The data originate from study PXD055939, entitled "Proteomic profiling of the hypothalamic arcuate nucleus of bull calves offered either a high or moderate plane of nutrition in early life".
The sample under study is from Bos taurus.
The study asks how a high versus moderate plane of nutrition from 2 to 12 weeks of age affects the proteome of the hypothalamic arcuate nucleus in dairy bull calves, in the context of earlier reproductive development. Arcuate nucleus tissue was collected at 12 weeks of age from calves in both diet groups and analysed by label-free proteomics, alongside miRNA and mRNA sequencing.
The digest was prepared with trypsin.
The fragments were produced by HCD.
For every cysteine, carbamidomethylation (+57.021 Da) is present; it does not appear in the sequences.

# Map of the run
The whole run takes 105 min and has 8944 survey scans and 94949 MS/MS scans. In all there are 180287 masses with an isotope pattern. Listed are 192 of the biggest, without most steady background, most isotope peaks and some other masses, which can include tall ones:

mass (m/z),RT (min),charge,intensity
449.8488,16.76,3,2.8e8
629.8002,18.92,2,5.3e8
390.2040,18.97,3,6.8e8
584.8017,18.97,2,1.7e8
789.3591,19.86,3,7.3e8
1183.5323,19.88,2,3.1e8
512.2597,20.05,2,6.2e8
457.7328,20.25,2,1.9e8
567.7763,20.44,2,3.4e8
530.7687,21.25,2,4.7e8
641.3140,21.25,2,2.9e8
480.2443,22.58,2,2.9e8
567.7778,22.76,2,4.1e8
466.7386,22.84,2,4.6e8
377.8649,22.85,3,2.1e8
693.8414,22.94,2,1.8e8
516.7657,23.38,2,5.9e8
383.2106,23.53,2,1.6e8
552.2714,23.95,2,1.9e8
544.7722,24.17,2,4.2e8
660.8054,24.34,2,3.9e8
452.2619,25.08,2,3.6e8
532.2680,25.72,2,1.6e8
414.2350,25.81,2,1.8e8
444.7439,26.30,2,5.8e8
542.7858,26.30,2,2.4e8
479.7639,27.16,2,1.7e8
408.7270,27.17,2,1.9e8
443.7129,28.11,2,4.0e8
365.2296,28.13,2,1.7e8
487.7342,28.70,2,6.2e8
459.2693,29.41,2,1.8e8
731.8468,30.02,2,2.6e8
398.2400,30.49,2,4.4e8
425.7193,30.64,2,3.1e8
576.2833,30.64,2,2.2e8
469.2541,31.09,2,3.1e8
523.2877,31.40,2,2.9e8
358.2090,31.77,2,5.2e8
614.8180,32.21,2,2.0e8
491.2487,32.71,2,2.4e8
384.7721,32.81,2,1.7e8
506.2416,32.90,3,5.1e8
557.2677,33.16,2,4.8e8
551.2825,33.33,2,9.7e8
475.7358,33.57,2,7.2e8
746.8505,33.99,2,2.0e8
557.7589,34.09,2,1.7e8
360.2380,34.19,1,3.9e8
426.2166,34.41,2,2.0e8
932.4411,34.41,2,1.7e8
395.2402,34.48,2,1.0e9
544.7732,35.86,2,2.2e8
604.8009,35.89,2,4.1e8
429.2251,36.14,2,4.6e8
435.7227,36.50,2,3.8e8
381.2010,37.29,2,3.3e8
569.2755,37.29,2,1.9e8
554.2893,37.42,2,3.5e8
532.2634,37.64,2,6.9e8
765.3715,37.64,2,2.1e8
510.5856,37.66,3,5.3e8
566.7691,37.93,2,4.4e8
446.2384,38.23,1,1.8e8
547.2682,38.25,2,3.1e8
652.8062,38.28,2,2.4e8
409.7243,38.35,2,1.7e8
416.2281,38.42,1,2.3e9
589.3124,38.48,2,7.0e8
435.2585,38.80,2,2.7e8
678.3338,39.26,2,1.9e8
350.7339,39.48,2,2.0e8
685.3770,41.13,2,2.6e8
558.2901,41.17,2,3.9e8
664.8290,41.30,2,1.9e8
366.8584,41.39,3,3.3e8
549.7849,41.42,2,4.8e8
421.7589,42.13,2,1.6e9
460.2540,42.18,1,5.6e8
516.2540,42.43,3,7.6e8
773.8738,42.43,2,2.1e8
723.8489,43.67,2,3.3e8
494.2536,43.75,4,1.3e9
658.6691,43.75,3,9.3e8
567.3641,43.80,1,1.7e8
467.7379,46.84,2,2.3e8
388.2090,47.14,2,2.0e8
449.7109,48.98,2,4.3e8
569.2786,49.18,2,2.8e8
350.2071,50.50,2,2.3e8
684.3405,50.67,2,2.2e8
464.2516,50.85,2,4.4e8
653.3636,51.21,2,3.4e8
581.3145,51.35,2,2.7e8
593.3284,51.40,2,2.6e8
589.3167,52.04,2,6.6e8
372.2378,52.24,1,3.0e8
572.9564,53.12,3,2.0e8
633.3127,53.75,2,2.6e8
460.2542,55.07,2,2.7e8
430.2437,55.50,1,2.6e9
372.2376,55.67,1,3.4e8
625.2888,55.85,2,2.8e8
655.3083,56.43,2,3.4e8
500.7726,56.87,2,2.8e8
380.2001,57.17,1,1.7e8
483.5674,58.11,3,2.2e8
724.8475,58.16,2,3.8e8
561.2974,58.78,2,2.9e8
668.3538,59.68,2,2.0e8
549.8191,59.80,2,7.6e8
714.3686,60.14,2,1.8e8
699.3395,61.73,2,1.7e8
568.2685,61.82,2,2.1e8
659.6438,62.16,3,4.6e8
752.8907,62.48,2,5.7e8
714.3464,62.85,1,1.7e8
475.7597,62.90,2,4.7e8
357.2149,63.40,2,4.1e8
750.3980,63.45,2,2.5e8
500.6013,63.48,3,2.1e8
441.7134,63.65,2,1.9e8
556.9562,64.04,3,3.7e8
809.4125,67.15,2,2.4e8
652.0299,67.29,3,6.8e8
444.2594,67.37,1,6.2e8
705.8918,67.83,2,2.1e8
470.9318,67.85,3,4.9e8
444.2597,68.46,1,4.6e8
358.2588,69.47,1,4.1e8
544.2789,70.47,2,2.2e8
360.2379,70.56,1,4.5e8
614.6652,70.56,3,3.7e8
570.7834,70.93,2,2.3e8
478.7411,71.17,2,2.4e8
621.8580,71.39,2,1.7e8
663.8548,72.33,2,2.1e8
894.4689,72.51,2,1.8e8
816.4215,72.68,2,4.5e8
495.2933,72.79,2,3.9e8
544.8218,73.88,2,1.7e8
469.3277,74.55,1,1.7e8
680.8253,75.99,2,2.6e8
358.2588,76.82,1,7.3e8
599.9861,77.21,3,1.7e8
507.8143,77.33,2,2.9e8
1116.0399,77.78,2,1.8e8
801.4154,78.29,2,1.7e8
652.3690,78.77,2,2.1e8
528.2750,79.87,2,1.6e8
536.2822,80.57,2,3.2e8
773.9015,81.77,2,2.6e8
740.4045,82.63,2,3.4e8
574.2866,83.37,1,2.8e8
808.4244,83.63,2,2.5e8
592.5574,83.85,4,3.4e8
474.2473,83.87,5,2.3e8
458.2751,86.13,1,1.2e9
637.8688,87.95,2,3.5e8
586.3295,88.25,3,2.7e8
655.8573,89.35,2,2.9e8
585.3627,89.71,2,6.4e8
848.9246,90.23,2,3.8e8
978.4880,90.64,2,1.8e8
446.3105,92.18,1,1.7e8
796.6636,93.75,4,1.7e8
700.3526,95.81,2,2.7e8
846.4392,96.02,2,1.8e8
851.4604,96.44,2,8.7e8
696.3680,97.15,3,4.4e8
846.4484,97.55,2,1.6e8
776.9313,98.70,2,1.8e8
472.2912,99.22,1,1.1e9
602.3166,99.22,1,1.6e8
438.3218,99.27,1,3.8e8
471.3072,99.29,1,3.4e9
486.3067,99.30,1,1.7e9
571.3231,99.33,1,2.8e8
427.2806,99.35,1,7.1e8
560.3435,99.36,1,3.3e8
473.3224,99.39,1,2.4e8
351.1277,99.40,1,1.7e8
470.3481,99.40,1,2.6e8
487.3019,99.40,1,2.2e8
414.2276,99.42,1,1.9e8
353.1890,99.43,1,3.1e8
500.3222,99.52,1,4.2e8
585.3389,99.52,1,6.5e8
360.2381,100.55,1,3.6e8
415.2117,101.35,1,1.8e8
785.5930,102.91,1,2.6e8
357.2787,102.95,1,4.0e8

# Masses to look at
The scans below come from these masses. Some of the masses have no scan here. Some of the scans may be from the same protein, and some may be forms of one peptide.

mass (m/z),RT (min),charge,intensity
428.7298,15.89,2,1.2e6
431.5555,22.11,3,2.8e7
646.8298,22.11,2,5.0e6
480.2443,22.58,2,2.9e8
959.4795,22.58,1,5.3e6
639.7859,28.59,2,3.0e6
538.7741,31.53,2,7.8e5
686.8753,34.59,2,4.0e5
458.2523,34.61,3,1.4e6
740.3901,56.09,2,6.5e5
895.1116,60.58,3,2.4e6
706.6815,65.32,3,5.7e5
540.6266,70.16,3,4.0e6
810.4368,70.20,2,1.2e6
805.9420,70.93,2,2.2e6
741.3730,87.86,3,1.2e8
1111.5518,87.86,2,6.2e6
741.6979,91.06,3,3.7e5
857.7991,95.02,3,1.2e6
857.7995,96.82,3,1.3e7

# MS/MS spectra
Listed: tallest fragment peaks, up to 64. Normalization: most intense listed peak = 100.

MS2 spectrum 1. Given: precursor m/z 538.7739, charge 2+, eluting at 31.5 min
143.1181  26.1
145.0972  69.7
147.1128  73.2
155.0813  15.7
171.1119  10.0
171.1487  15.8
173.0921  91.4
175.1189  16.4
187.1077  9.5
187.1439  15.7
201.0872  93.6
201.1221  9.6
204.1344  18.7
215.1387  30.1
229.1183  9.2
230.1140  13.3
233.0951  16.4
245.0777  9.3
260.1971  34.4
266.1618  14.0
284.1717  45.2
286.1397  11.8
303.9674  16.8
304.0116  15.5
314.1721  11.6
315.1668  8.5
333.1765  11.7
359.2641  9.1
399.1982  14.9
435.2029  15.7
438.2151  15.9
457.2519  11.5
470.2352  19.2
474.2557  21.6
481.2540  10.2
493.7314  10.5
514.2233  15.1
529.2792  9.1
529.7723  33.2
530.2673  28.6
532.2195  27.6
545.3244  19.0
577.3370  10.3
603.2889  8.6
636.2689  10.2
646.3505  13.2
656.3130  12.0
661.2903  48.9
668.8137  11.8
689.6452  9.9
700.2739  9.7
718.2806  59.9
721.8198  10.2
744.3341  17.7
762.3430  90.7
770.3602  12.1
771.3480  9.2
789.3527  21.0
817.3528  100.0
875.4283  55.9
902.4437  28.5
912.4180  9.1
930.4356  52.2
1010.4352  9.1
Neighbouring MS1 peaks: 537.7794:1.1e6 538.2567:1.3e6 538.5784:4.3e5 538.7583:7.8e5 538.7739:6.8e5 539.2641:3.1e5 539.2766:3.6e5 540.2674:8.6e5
Peak identities:
147.1128 → y1
260.1971 → y2
359.2641 → y3
545.3244 → y5
474.2557 → y8²⁺
532.2195 → b4
718.2806 → b6
817.3528 → b7
930.4356 → b8
700.2739 → b6-H2O
912.4180 → b8-H2O
233.0951 → a2
789.3527 → a7
902.4437 → a8
529.7723 → parent-H2O²⁺
530.2673 → parent-NH3²⁺
286.1397 → int. GEV
Assignment: EMRDGEVIK
Confidence: 98%

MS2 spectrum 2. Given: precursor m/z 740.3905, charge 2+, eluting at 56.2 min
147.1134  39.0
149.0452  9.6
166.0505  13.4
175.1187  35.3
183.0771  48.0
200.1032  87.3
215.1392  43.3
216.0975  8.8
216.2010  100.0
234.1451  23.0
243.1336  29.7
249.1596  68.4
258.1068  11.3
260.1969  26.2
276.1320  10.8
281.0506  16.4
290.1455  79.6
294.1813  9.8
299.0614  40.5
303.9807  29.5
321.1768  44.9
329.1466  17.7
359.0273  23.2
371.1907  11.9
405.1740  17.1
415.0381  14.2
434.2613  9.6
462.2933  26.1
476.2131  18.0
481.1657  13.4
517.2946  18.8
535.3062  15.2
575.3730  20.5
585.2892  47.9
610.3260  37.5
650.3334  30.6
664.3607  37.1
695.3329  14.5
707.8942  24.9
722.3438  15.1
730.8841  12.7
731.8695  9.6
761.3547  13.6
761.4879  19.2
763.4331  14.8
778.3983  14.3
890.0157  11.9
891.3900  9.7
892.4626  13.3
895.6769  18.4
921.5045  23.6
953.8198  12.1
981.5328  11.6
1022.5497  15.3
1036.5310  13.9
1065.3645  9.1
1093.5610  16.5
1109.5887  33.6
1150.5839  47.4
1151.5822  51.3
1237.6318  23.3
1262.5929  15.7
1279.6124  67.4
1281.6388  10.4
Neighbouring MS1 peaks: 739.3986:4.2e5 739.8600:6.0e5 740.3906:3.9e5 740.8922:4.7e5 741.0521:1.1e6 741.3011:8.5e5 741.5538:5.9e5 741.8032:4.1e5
Peak identities:
147.1134 → y1
260.1969 → y2
462.2933 → y4
575.3730 → y5
761.4879 → y7
921.5045 → y8
1022.5497 → y9
1109.5887 → y10
1237.6318 → y11
243.1336 → b2
371.1907 → b3
610.3260 → y11-H2O²⁺
215.1392 → a2
731.8695 → parent-NH3²⁺
Assignment: LEQSTCSVITTLK
Confidence: 99%
Likely co-fragmented peptide: AQEGGGSEVFQELK [z=2] - b2 200.1032, b3 329.1466, y4 517.2946, y5 664.3607, y6 763.4331, y9 1036.5310, y12 1279.6124

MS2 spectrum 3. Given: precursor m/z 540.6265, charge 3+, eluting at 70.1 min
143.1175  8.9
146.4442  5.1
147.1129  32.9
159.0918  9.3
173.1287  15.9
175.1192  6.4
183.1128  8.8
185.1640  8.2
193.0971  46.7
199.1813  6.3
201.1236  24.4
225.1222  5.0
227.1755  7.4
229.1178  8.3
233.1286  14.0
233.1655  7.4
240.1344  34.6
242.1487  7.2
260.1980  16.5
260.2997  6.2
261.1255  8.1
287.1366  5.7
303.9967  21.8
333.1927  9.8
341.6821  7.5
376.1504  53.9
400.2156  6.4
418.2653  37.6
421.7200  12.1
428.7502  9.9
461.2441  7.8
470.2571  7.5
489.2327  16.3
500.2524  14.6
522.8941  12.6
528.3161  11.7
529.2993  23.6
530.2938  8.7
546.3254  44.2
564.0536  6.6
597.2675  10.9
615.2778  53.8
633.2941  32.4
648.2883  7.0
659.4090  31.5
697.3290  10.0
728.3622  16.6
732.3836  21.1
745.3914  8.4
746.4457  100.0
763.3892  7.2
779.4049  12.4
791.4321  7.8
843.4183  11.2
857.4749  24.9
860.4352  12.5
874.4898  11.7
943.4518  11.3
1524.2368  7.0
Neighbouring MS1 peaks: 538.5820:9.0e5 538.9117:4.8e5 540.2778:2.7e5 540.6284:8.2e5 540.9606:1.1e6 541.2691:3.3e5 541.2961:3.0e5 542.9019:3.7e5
Peak identities:
147.1129 → y1
260.1980 → y2
418.2653 → y4
546.3254 → y5
659.4090 → y6
746.4457 → y7
874.4898 → y8
633.2941 → b5
201.1236 → y4-NH3²⁺
528.3161 → y5-H2O
529.2993 → y5-NH3
857.4749 → y8-NH3
428.7502 → y8-H2O²⁺
240.1344 → b2-H2O
500.2524 → b4-H2O
615.2778 → b5-H2O
728.3622 → b6-H2O
943.4518 → b8-H2O
229.1178 → int. DL
233.1286 → int. PY-CO
242.1487 → int. LQ
261.1255 → int. PY
287.1366 → int. QSA
376.1504 → int. PYD
489.2327 → int. PYDL
Assignment: EKPYDLQSLQSALK
Confidence: 99%

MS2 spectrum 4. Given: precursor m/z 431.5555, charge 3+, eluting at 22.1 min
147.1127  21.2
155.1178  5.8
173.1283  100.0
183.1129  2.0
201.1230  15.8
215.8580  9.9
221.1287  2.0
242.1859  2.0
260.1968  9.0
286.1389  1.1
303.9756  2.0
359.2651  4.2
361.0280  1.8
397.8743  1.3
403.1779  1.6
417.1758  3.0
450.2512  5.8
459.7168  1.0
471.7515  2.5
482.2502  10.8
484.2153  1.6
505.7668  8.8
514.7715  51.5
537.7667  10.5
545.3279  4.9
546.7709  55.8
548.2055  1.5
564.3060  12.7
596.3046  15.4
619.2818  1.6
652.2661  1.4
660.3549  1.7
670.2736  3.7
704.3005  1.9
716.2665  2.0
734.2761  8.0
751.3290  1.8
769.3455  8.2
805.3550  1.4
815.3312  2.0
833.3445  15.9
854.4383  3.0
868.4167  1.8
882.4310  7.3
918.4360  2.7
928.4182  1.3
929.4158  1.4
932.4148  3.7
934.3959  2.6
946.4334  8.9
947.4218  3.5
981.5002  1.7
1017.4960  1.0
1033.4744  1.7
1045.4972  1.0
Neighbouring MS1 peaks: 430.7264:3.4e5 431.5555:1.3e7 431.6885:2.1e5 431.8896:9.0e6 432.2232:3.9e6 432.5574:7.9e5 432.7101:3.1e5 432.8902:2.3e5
Compared with scan 1, the neutral mass is about 216.11 Da heavier. Shared peaks include that scan's y1, y2, y3 and y5. Shifted by that mass: scan 1's b6 to 934.3959 (b8 here).
Peak identities:
147.1127 → y1
260.1968 → y2
359.2651 → y3
545.3279 → y5
660.3549 → y6
482.2502 → y8²⁺
546.7709 → y9²⁺
596.3046 → y10²⁺
397.8743 → y10³⁺
201.1230 → b2
805.3550 → b7
403.1779 → b7²⁺
934.3959 → b8
242.1859 → y2-H2O
450.2512 → y8-CH4SO²⁺
514.7715 → y9-CH4SO²⁺
537.7667 → y9-H2O²⁺
564.3060 → y10-CH4SO²⁺
183.1129 → b2-H2O
173.1283 → a2
286.1389 → int. GEV
Assignment: TVEM[+15.9949]RDGEVIK
Confidence: 99%

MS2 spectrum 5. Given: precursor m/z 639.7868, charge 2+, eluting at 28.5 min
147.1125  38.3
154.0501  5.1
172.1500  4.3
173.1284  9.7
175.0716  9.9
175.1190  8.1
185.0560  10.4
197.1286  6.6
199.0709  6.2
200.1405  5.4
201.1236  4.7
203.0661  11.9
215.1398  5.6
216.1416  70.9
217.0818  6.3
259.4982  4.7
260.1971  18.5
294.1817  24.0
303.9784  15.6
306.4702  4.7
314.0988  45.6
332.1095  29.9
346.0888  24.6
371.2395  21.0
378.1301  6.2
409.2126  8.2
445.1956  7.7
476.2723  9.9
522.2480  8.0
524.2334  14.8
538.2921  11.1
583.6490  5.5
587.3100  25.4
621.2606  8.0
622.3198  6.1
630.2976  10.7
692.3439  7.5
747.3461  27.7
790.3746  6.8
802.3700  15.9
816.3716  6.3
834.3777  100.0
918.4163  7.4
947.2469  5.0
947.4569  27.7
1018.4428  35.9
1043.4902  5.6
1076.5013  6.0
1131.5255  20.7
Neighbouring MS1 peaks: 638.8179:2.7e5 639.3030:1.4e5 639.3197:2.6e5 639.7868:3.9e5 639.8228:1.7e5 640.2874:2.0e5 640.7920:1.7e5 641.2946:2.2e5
Peak identities:
175.1190 → y1
371.2395 → y3
587.3100 → y5
747.3461 → y6
834.3777 → y7
947.4569 → y8
1076.5013 → y9
203.0661 → b2
332.1095 → b3
445.1956 → b4
816.3716 → y7-H2O
185.0560 → b2-H2O
314.0988 → b3-H2O
175.0716 → a2
173.1284 → int. IS-CO
197.1286 → int. PV
199.0709 → int. SE-H2O
201.1236 → int. IS
217.0818 → int. SE
Assignment: DSEISCSEPVR
Confidence: 99%

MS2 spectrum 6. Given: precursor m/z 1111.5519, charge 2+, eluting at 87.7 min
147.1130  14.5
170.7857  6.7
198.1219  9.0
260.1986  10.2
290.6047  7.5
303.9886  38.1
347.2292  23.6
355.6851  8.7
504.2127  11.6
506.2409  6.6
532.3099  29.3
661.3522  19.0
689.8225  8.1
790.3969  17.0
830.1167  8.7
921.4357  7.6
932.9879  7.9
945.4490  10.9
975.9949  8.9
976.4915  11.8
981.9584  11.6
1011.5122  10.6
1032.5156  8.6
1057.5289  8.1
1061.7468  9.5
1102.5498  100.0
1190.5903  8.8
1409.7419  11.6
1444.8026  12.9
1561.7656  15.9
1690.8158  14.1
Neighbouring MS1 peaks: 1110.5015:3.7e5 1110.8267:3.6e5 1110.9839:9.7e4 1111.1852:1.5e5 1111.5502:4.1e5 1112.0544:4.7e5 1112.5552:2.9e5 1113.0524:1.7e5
Peak identities:
147.1130 → y1
260.1986 → y2
347.2292 → y3
532.3099 → y5
661.3522 → y6
790.3969 → y7
1032.5156 → y9
975.9949 → y17²⁺
1011.5122 → y18²⁺
1190.5903 → b11
1561.7656 → b14
1690.8158 → b15
981.9584 → b18²⁺
504.2127 → b5-H2O
1102.5498 → parent-H2O²⁺
976.4915 → y17²⁺ isotope
Assignment: EAASYQEALARLEEEGQSLK
Confidence: 90%

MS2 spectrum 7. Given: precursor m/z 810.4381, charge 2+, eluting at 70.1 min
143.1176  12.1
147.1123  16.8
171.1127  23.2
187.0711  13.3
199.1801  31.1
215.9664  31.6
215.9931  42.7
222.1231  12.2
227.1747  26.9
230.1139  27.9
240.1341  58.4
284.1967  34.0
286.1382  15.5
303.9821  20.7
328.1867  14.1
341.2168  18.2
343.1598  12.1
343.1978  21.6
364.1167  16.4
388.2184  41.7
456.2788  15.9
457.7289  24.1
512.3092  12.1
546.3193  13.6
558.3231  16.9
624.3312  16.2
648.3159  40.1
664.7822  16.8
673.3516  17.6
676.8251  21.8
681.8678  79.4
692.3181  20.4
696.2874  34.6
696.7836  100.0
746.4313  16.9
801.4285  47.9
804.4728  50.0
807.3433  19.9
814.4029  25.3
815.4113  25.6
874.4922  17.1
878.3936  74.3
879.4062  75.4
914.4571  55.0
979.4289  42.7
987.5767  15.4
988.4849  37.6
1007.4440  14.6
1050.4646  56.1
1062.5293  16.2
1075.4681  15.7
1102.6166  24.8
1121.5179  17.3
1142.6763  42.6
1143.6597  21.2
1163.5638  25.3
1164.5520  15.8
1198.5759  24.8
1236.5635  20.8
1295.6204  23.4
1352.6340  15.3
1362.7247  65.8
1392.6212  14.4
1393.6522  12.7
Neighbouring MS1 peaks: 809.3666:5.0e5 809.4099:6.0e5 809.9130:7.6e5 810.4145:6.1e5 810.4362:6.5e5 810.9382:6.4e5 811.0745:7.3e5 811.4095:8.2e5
Same neutral mass as scan 3, at another charge and at about the same time. Shared peaks include scan 3's y1, y5, y7 and y8.
Peak identities:
147.1123 → y1
546.3193 → y5
746.4313 → y7
874.4922 → y8
987.5767 → y9
1102.6166 → y10
1362.7247 → y12
681.8678 → y12²⁺
624.3312 → y11-H2O²⁺
673.3516 → y12-NH3²⁺
240.1341 → b2-H2O
801.4285 → parent-H2O²⁺
Assignment: EKPYDLQSLQSALK
Confidence: 99%

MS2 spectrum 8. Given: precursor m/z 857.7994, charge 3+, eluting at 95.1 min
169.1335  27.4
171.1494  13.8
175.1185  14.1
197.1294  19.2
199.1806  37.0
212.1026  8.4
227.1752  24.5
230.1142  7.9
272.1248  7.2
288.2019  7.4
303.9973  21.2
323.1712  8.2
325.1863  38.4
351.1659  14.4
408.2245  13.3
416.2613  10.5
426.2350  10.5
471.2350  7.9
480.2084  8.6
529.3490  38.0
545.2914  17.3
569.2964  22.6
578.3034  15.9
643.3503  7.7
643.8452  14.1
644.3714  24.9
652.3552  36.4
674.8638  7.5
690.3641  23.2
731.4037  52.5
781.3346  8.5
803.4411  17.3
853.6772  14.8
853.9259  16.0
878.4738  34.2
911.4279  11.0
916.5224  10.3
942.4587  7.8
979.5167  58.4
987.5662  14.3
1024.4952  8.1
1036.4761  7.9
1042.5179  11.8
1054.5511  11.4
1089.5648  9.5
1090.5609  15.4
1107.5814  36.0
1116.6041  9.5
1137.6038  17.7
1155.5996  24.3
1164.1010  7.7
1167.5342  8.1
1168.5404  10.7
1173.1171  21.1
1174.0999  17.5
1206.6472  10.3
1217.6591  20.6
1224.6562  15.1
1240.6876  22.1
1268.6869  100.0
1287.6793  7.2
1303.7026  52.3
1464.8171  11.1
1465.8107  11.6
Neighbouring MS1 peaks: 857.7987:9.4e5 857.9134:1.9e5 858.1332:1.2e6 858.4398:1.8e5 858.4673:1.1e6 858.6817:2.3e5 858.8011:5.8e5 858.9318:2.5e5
Peak identities:
175.1185 → y1
288.2019 → y2
416.2613 → y3
529.3490 → y4
644.3714 → y5
731.4037 → y6
878.4738 → y7
979.5167 → y8
1107.5814 → y9
1206.6472 → y10
1303.7026 → y11
652.3552 → y11²⁺
1173.1171 → y20²⁺
227.1752 → b2
471.2350 → b8²⁺
1054.5511 → b9
1155.5996 → b10
578.3034 → b10²⁺
1268.6869 → b11
1464.8171 → b13
1089.5648 → y9-H2O
1090.5609 → y9-NH3
545.2914 → y9-H2O²⁺
643.3503 → y11-H2O²⁺
643.8452 → y11-NH3²⁺
1164.1010 → y20-H2O²⁺
1137.6038 → b10-H2O
569.2964 → b10-H2O²⁺
674.8638 → b12-NH3²⁺
199.1806 → a2
1240.6876 → a11
169.1335 → int. PV-CO
197.1294 → int. PV
212.1026 → int. QT-H2O
230.1142 → int. QT
325.1863 → int. PVQ
426.2350 → int. PVQT
1465.8107 → b13 isotope
Assignment: LLEGEENRITIPVQTFSN[+0.9840]LQIR
Confidence: 99%

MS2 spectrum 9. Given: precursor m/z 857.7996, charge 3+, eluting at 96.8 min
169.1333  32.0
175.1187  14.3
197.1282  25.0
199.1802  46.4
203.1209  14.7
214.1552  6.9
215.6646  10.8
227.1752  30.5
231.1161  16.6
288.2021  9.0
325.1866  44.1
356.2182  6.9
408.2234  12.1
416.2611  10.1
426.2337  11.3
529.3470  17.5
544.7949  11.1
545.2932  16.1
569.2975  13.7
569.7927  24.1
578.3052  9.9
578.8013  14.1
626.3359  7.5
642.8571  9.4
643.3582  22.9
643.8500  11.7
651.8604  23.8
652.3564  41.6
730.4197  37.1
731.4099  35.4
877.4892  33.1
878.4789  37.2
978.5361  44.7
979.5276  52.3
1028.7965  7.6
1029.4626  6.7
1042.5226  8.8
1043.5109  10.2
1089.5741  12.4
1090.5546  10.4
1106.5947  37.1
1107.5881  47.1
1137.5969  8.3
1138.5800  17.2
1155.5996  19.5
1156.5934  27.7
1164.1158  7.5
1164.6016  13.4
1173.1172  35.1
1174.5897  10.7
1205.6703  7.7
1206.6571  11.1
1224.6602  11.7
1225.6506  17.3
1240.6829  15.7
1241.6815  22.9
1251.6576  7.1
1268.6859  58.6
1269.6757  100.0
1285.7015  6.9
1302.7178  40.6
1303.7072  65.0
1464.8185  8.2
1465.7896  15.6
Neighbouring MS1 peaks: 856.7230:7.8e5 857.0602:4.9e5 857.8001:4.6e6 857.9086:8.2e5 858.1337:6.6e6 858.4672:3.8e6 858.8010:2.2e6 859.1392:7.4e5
Same precursor as scan 8, but 2 min later. A modification may sit on another residue here, which would move the fragments between the two sites. Recurring here: scan 8's b2, y1, y2, y3, y4 and y20²⁺.
Peak identities:
175.1187 → y1
288.2021 → y2
416.2611 → y3
529.3470 → y4
730.4197 → y6
877.4892 → y7
978.5361 → y8
1106.5947 → y9
1205.6703 → y10
1302.7178 → y11
651.8604 → y11²⁺
1173.1172 → y20²⁺
227.1752 → b2
356.2182 → b3
1156.5934 → b10
578.8013 → b10²⁺
1269.6757 → b11
1465.7896 → b13
1089.5741 → y9-NH3
544.7949 → y9-H2O²⁺
545.2932 → y9-NH3²⁺
1285.7015 → y11-NH3
642.8571 → y11-H2O²⁺
1164.6016 → y20-NH3²⁺
1138.5800 → b10-H2O
569.7927 → b10-H2O²⁺
1251.6576 → b11-H2O
626.3359 → b11-H2O²⁺
199.1802 → a2
1241.6815 → a11
169.1333 → int. PV-CO
197.1282 → int. PV
325.1866 → int. PVQ
426.2337 → int. PVQT
Assignment: LLEGEEN[+0.9840]RITIPVQTFSNLQIR
Confidence: 70%
Also possible: LLEGEENRITIPVQTFSN[+0.9840]LQIR (prob. 10%); LLEGEENRITIPVQ[+0.9840]TFSNLQIR (prob. 5%)
Localization is not certain.

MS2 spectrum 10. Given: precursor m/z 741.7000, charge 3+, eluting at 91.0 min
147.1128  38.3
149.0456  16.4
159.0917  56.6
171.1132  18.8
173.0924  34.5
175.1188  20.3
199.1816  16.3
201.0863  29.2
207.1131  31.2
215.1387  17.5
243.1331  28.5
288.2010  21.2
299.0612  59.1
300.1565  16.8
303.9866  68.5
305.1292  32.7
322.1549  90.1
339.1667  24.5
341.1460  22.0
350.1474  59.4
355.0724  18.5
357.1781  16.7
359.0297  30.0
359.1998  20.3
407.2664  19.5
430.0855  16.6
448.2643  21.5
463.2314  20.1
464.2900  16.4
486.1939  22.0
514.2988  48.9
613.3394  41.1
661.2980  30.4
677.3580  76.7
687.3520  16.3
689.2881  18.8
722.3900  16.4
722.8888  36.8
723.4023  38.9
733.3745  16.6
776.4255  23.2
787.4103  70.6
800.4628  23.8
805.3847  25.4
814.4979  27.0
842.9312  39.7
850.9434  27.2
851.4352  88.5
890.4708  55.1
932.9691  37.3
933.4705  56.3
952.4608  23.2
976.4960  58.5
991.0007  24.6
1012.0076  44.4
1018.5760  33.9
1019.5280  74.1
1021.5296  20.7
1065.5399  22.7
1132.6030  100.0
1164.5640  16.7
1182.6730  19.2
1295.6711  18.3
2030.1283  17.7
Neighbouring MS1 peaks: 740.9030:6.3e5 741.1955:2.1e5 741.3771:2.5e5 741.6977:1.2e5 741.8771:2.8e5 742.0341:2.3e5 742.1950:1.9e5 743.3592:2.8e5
Against scan 6, this peptide measures about 0.99 Da heavier. The peaks in common include scan 6's y1. Shifted by that mass, divided by the ion's charge: scan 6's y17²⁺ to 976.4960, y18²⁺ to 1012.0076.
Peak identities:
147.1128 → y1
722.8888 → y13²⁺
787.4103 → y14²⁺
851.4352 → y15²⁺
932.9691 → y16²⁺
976.4960 → y17²⁺
1012.0076 → y18²⁺
201.0863 → b2
842.9312 → y15-NH3²⁺
341.1460 → b4-H2O
173.0924 → a2
933.4705 → y16²⁺ isotope
Assignment: EAASYQEALARLEEEGQ[+0.9840]SLK
Confidence: 65%

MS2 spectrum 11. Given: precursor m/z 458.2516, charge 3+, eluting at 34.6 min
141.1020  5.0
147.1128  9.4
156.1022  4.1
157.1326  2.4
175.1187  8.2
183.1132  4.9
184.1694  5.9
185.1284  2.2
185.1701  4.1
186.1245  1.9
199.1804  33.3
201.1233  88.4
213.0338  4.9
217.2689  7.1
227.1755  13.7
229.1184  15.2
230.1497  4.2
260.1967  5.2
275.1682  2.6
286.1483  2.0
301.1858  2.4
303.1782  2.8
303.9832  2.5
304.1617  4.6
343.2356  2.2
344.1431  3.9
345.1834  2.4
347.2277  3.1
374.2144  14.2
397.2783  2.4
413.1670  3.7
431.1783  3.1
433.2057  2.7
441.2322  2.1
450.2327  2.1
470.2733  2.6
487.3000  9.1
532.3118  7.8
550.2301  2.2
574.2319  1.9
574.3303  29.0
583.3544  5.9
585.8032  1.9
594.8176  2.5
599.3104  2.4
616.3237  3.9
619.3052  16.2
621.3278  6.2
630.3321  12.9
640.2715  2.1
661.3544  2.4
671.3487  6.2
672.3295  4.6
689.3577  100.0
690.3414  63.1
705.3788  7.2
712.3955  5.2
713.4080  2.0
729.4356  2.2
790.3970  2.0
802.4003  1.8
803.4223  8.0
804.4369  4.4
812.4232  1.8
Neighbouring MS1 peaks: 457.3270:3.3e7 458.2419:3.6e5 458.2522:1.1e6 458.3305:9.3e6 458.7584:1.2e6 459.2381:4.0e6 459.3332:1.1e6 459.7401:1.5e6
Against scan 6, this peptide measures about 849.36 Da lighter. The peaks in common include scan 6's y1, y2, y3, y5, y6 and y7. Shifted by that mass: that scan's b14 to 712.3955 (b6 here).
Peak identities:
147.1128 → y1
260.1967 → y2
347.2277 → y3
532.3118 → y5
661.3544 → y6
790.3970 → y7
594.8176 → y10²⁺
630.3321 → y11²⁺
185.1284 → b2
583.3544 → b5
712.3955 → b6
585.8032 → y10-H2O²⁺
621.3278 → y11-H2O²⁺
157.1326 → a2
Assignment: LARLEEEGQSLK
Confidence: 90%

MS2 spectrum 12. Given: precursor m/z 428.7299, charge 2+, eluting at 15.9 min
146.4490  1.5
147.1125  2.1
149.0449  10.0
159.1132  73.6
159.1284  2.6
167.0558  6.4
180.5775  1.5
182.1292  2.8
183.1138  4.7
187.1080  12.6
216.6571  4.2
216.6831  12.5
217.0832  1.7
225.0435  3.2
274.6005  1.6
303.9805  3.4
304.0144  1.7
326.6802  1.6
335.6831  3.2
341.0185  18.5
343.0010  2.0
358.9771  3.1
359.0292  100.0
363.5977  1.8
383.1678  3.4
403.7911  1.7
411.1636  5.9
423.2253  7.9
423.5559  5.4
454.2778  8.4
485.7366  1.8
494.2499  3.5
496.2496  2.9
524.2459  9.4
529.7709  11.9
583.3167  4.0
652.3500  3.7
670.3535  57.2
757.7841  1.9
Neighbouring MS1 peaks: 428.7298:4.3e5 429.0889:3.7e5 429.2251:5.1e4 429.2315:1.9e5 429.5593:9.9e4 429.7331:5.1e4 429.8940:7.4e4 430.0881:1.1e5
Peak identities:
147.1125 → y1
454.2778 → y4
583.3167 → y5
670.3535 → y6
335.6831 → y6²⁺
187.1080 → b2
652.3500 → y6-H2O
326.6802 → y6-H2O²⁺
159.1132 → a2
217.0832 → int. SE
411.1636 → int. SEGH
Assignment: SVSEGHLK
Confidence: 95%

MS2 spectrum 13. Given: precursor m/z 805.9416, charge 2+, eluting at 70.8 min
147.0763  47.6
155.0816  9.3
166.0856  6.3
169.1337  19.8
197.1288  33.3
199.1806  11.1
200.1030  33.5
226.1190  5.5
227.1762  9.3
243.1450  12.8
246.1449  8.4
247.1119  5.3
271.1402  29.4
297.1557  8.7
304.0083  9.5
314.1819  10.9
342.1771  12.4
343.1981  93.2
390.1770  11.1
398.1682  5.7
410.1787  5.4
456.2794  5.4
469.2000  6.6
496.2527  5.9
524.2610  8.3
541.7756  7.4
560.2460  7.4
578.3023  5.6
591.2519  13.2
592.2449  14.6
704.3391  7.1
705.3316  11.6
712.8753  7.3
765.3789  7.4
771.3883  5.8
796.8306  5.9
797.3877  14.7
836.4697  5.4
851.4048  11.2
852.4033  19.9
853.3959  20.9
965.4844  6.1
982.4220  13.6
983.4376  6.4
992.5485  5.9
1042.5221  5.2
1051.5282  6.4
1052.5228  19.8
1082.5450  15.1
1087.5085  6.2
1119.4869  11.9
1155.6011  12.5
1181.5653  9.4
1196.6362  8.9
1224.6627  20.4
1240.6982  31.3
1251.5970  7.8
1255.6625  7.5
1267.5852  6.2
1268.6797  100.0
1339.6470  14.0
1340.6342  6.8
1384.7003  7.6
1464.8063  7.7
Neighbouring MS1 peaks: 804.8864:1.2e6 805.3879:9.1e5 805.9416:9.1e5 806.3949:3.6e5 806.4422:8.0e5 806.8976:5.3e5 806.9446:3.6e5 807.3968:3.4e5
Relative to scan 8, this peptide measures about 960.51 Da lighter. The peaks in common include scan 8's b2, b10, b10²⁺, b11 and b13. Moved by the same mass: that scan's y9 to 147.0763 (y1 here), y10 to 246.1449 (y2 here), y11 to 343.1981 (y3 here).
Peak identities:
147.0763 → y1
246.1449 → y2
343.1981 → y3
456.2794 → y4
1255.6625 → y11
1384.7003 → y12
227.1762 → b2
1155.6011 → b10
578.3023 → b10²⁺
1268.6797 → b11
1464.8063 → b13
199.1806 → a2
Assignment: LLEGEENRITIPVQ
Confidence: 85%

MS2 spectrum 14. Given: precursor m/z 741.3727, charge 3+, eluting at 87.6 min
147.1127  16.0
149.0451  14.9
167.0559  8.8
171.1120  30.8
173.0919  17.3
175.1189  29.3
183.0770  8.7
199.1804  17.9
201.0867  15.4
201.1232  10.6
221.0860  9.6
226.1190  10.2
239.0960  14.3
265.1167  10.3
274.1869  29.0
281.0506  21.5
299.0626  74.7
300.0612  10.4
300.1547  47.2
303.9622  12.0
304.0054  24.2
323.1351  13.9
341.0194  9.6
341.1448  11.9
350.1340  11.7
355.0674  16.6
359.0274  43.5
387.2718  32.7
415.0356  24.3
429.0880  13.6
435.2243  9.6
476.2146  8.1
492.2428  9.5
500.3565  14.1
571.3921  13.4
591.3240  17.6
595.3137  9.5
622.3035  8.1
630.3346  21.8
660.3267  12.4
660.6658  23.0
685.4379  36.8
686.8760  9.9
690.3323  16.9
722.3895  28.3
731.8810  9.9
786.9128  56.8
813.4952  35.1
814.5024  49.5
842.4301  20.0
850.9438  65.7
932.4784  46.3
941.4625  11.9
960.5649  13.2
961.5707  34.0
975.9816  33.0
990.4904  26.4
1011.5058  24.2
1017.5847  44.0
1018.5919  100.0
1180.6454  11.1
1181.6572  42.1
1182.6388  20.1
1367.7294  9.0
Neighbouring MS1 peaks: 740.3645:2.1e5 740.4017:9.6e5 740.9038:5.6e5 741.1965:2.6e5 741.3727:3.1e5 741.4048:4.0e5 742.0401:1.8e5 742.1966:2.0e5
Same neutral mass as scan 6, at another charge and at about the same time. Recurring here: that scan's y1, y17²⁺ and y18²⁺.
Peak identities:
147.1127 → y1
630.3346 → y11²⁺
686.8760 → y12²⁺
722.3895 → y13²⁺
786.9128 → y14²⁺
850.9438 → y15²⁺
932.4784 → y16²⁺
975.9816 → y17²⁺
1011.5058 → y18²⁺
201.0867 → b2
842.4301 → y15-NH3²⁺
183.0770 → b2-H2O
341.1448 → b4-H2O
173.0919 → a2
Assignment: EAASYQEALARLEEEGQSLK
Confidence: 90%
Likely co-fragmented peptide: LGEYGFQNALIVR [z=2] - b2 171.1120, y1 175.1189, y2 274.1869, b3 300.1547, y3 387.2718, y4 500.3565, y5 571.3921, y6 685.4379, y7 813.4952, y8 960.5649, y9 1017.5847, y10 1180.6454

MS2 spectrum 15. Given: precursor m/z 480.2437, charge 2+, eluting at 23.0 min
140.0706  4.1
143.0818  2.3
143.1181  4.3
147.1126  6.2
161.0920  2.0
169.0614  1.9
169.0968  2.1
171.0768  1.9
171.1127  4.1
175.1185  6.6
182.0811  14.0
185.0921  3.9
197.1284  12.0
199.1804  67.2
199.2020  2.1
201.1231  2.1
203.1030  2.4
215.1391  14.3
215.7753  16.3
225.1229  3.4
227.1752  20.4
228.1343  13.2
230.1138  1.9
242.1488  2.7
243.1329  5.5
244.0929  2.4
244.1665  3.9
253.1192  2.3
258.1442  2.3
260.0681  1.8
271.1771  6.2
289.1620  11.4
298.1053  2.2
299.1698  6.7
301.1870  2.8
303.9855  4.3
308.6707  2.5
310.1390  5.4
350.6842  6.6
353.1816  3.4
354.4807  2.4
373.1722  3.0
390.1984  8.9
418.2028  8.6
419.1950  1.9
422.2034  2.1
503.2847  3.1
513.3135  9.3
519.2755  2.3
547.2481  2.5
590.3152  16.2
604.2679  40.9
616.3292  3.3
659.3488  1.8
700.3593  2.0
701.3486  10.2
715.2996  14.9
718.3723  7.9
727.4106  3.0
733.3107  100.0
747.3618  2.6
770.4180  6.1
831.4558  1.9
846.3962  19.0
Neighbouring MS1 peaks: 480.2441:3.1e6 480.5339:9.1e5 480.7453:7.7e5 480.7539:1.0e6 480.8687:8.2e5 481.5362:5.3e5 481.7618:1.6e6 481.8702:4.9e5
Against scan 13, the neutral mass is about 651.40 Da lighter. Shared peaks include scan 13's b2. Moved by the same mass: that scan's y11 to 604.2679 (y5 here), y12 to 733.3107 (y6 here).
Peak identities:
175.1185 → y1
289.1620 → y2
418.2028 → y3
547.2481 → y4
604.2679 → y5
733.3107 → y6
846.3962 → y7
227.1752 → b2
715.2996 → y6-H2O
199.1804 → a2
215.1391 → int. LE-CO
225.1229 → int. LE-H2O
243.1329 → int. LE
244.0929 → int. EN
Assignment: LLEGEENR
Confidence: 99%

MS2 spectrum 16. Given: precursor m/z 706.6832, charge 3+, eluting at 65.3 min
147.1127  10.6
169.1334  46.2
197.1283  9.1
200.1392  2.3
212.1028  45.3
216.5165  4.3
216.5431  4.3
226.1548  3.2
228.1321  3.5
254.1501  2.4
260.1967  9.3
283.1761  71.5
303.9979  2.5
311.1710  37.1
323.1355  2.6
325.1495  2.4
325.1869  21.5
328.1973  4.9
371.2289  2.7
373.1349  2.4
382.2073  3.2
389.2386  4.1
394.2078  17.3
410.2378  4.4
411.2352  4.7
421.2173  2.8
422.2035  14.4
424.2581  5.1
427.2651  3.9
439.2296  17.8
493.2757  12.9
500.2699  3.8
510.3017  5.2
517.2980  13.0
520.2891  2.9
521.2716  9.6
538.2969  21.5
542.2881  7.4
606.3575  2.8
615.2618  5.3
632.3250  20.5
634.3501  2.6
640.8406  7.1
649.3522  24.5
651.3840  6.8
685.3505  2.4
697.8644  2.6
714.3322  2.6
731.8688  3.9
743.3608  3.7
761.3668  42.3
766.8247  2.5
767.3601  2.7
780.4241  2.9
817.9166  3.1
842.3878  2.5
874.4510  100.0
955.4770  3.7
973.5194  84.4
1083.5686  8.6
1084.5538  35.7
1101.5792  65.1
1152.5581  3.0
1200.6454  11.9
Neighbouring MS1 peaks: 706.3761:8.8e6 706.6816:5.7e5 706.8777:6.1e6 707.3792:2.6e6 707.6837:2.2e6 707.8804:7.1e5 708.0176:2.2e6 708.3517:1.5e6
Peak identities:
147.1127 → y1
766.8247 → b12²⁺
685.3505 → parent-CH4SO³⁺
Assignment: DEM[+15.9949]ARHLQEYQDLLNVK
Confidence: 55%
Also possible: PLSAAASSDQLEDQALVQM[+15.9949]K (prob. 5%)
The fragments do not clearly separate these candidates.

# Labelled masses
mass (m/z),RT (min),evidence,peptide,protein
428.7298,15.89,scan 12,SVSEGHLK,GFAP
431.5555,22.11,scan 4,TVEM[+15.9949]RDGEVIK,GFAP
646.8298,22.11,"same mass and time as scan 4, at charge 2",TVEM[+15.9949]RDGEVIK,GFAP
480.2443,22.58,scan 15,LLEGEENR,GFAP
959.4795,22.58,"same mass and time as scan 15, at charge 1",LLEGEENR,GFAP
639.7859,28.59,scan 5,DSEISCSEPVR,EPCAM
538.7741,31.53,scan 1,EMRDGEVIK,GFAP
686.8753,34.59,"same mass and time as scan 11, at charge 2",LARLEEEGQSLK,GFAP
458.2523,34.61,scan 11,LARLEEEGQSLK,GFAP
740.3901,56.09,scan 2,LEQSTCSVITTLK,WDFY1
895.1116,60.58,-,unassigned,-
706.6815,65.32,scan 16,DEM[+15.9949]ARHLQEYQDLLNVK (uncertain),"GFAP, if the peptide is right"
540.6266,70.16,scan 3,EKPYDLQSLQSALK,EPCAM
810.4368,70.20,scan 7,EKPYDLQSLQSALK,EPCAM
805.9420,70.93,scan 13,LLEGEENRITIPVQ,GFAP
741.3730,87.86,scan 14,EAASYQEALARLEEEGQSLK,GFAP
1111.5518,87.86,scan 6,EAASYQEALARLEEEGQSLK,GFAP
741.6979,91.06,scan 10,EAASYQEALARLEEEGQ[+0.9840]SLK (uncertain),"GFAP, if the peptide is right"
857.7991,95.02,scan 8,LLEGEENRITIPVQTFSN[+0.9840]LQIR,GFAP
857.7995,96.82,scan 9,LLEGEEN[+0.9840]RITIPVQTFSNLQIR (site uncertain),GFAP

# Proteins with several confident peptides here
- Scans 1, 4, 6, 8, 9, 11, 12, 13, 14 and 15: 8 peptides of Glial fibrillary acidic protein (GFAP, Q28115). These scans cover residues 316-335, 365-386, 394-401 and 408-418 of its 428 residues. Scans 10 and 16 may belong here too.
- Scans 3, 5 and 7: 2 peptides of Epithelial cell adhesion molecule (EPCAM, Q3T0L5). These scans cover residues 130-140 and 154-167 of its 314 residues.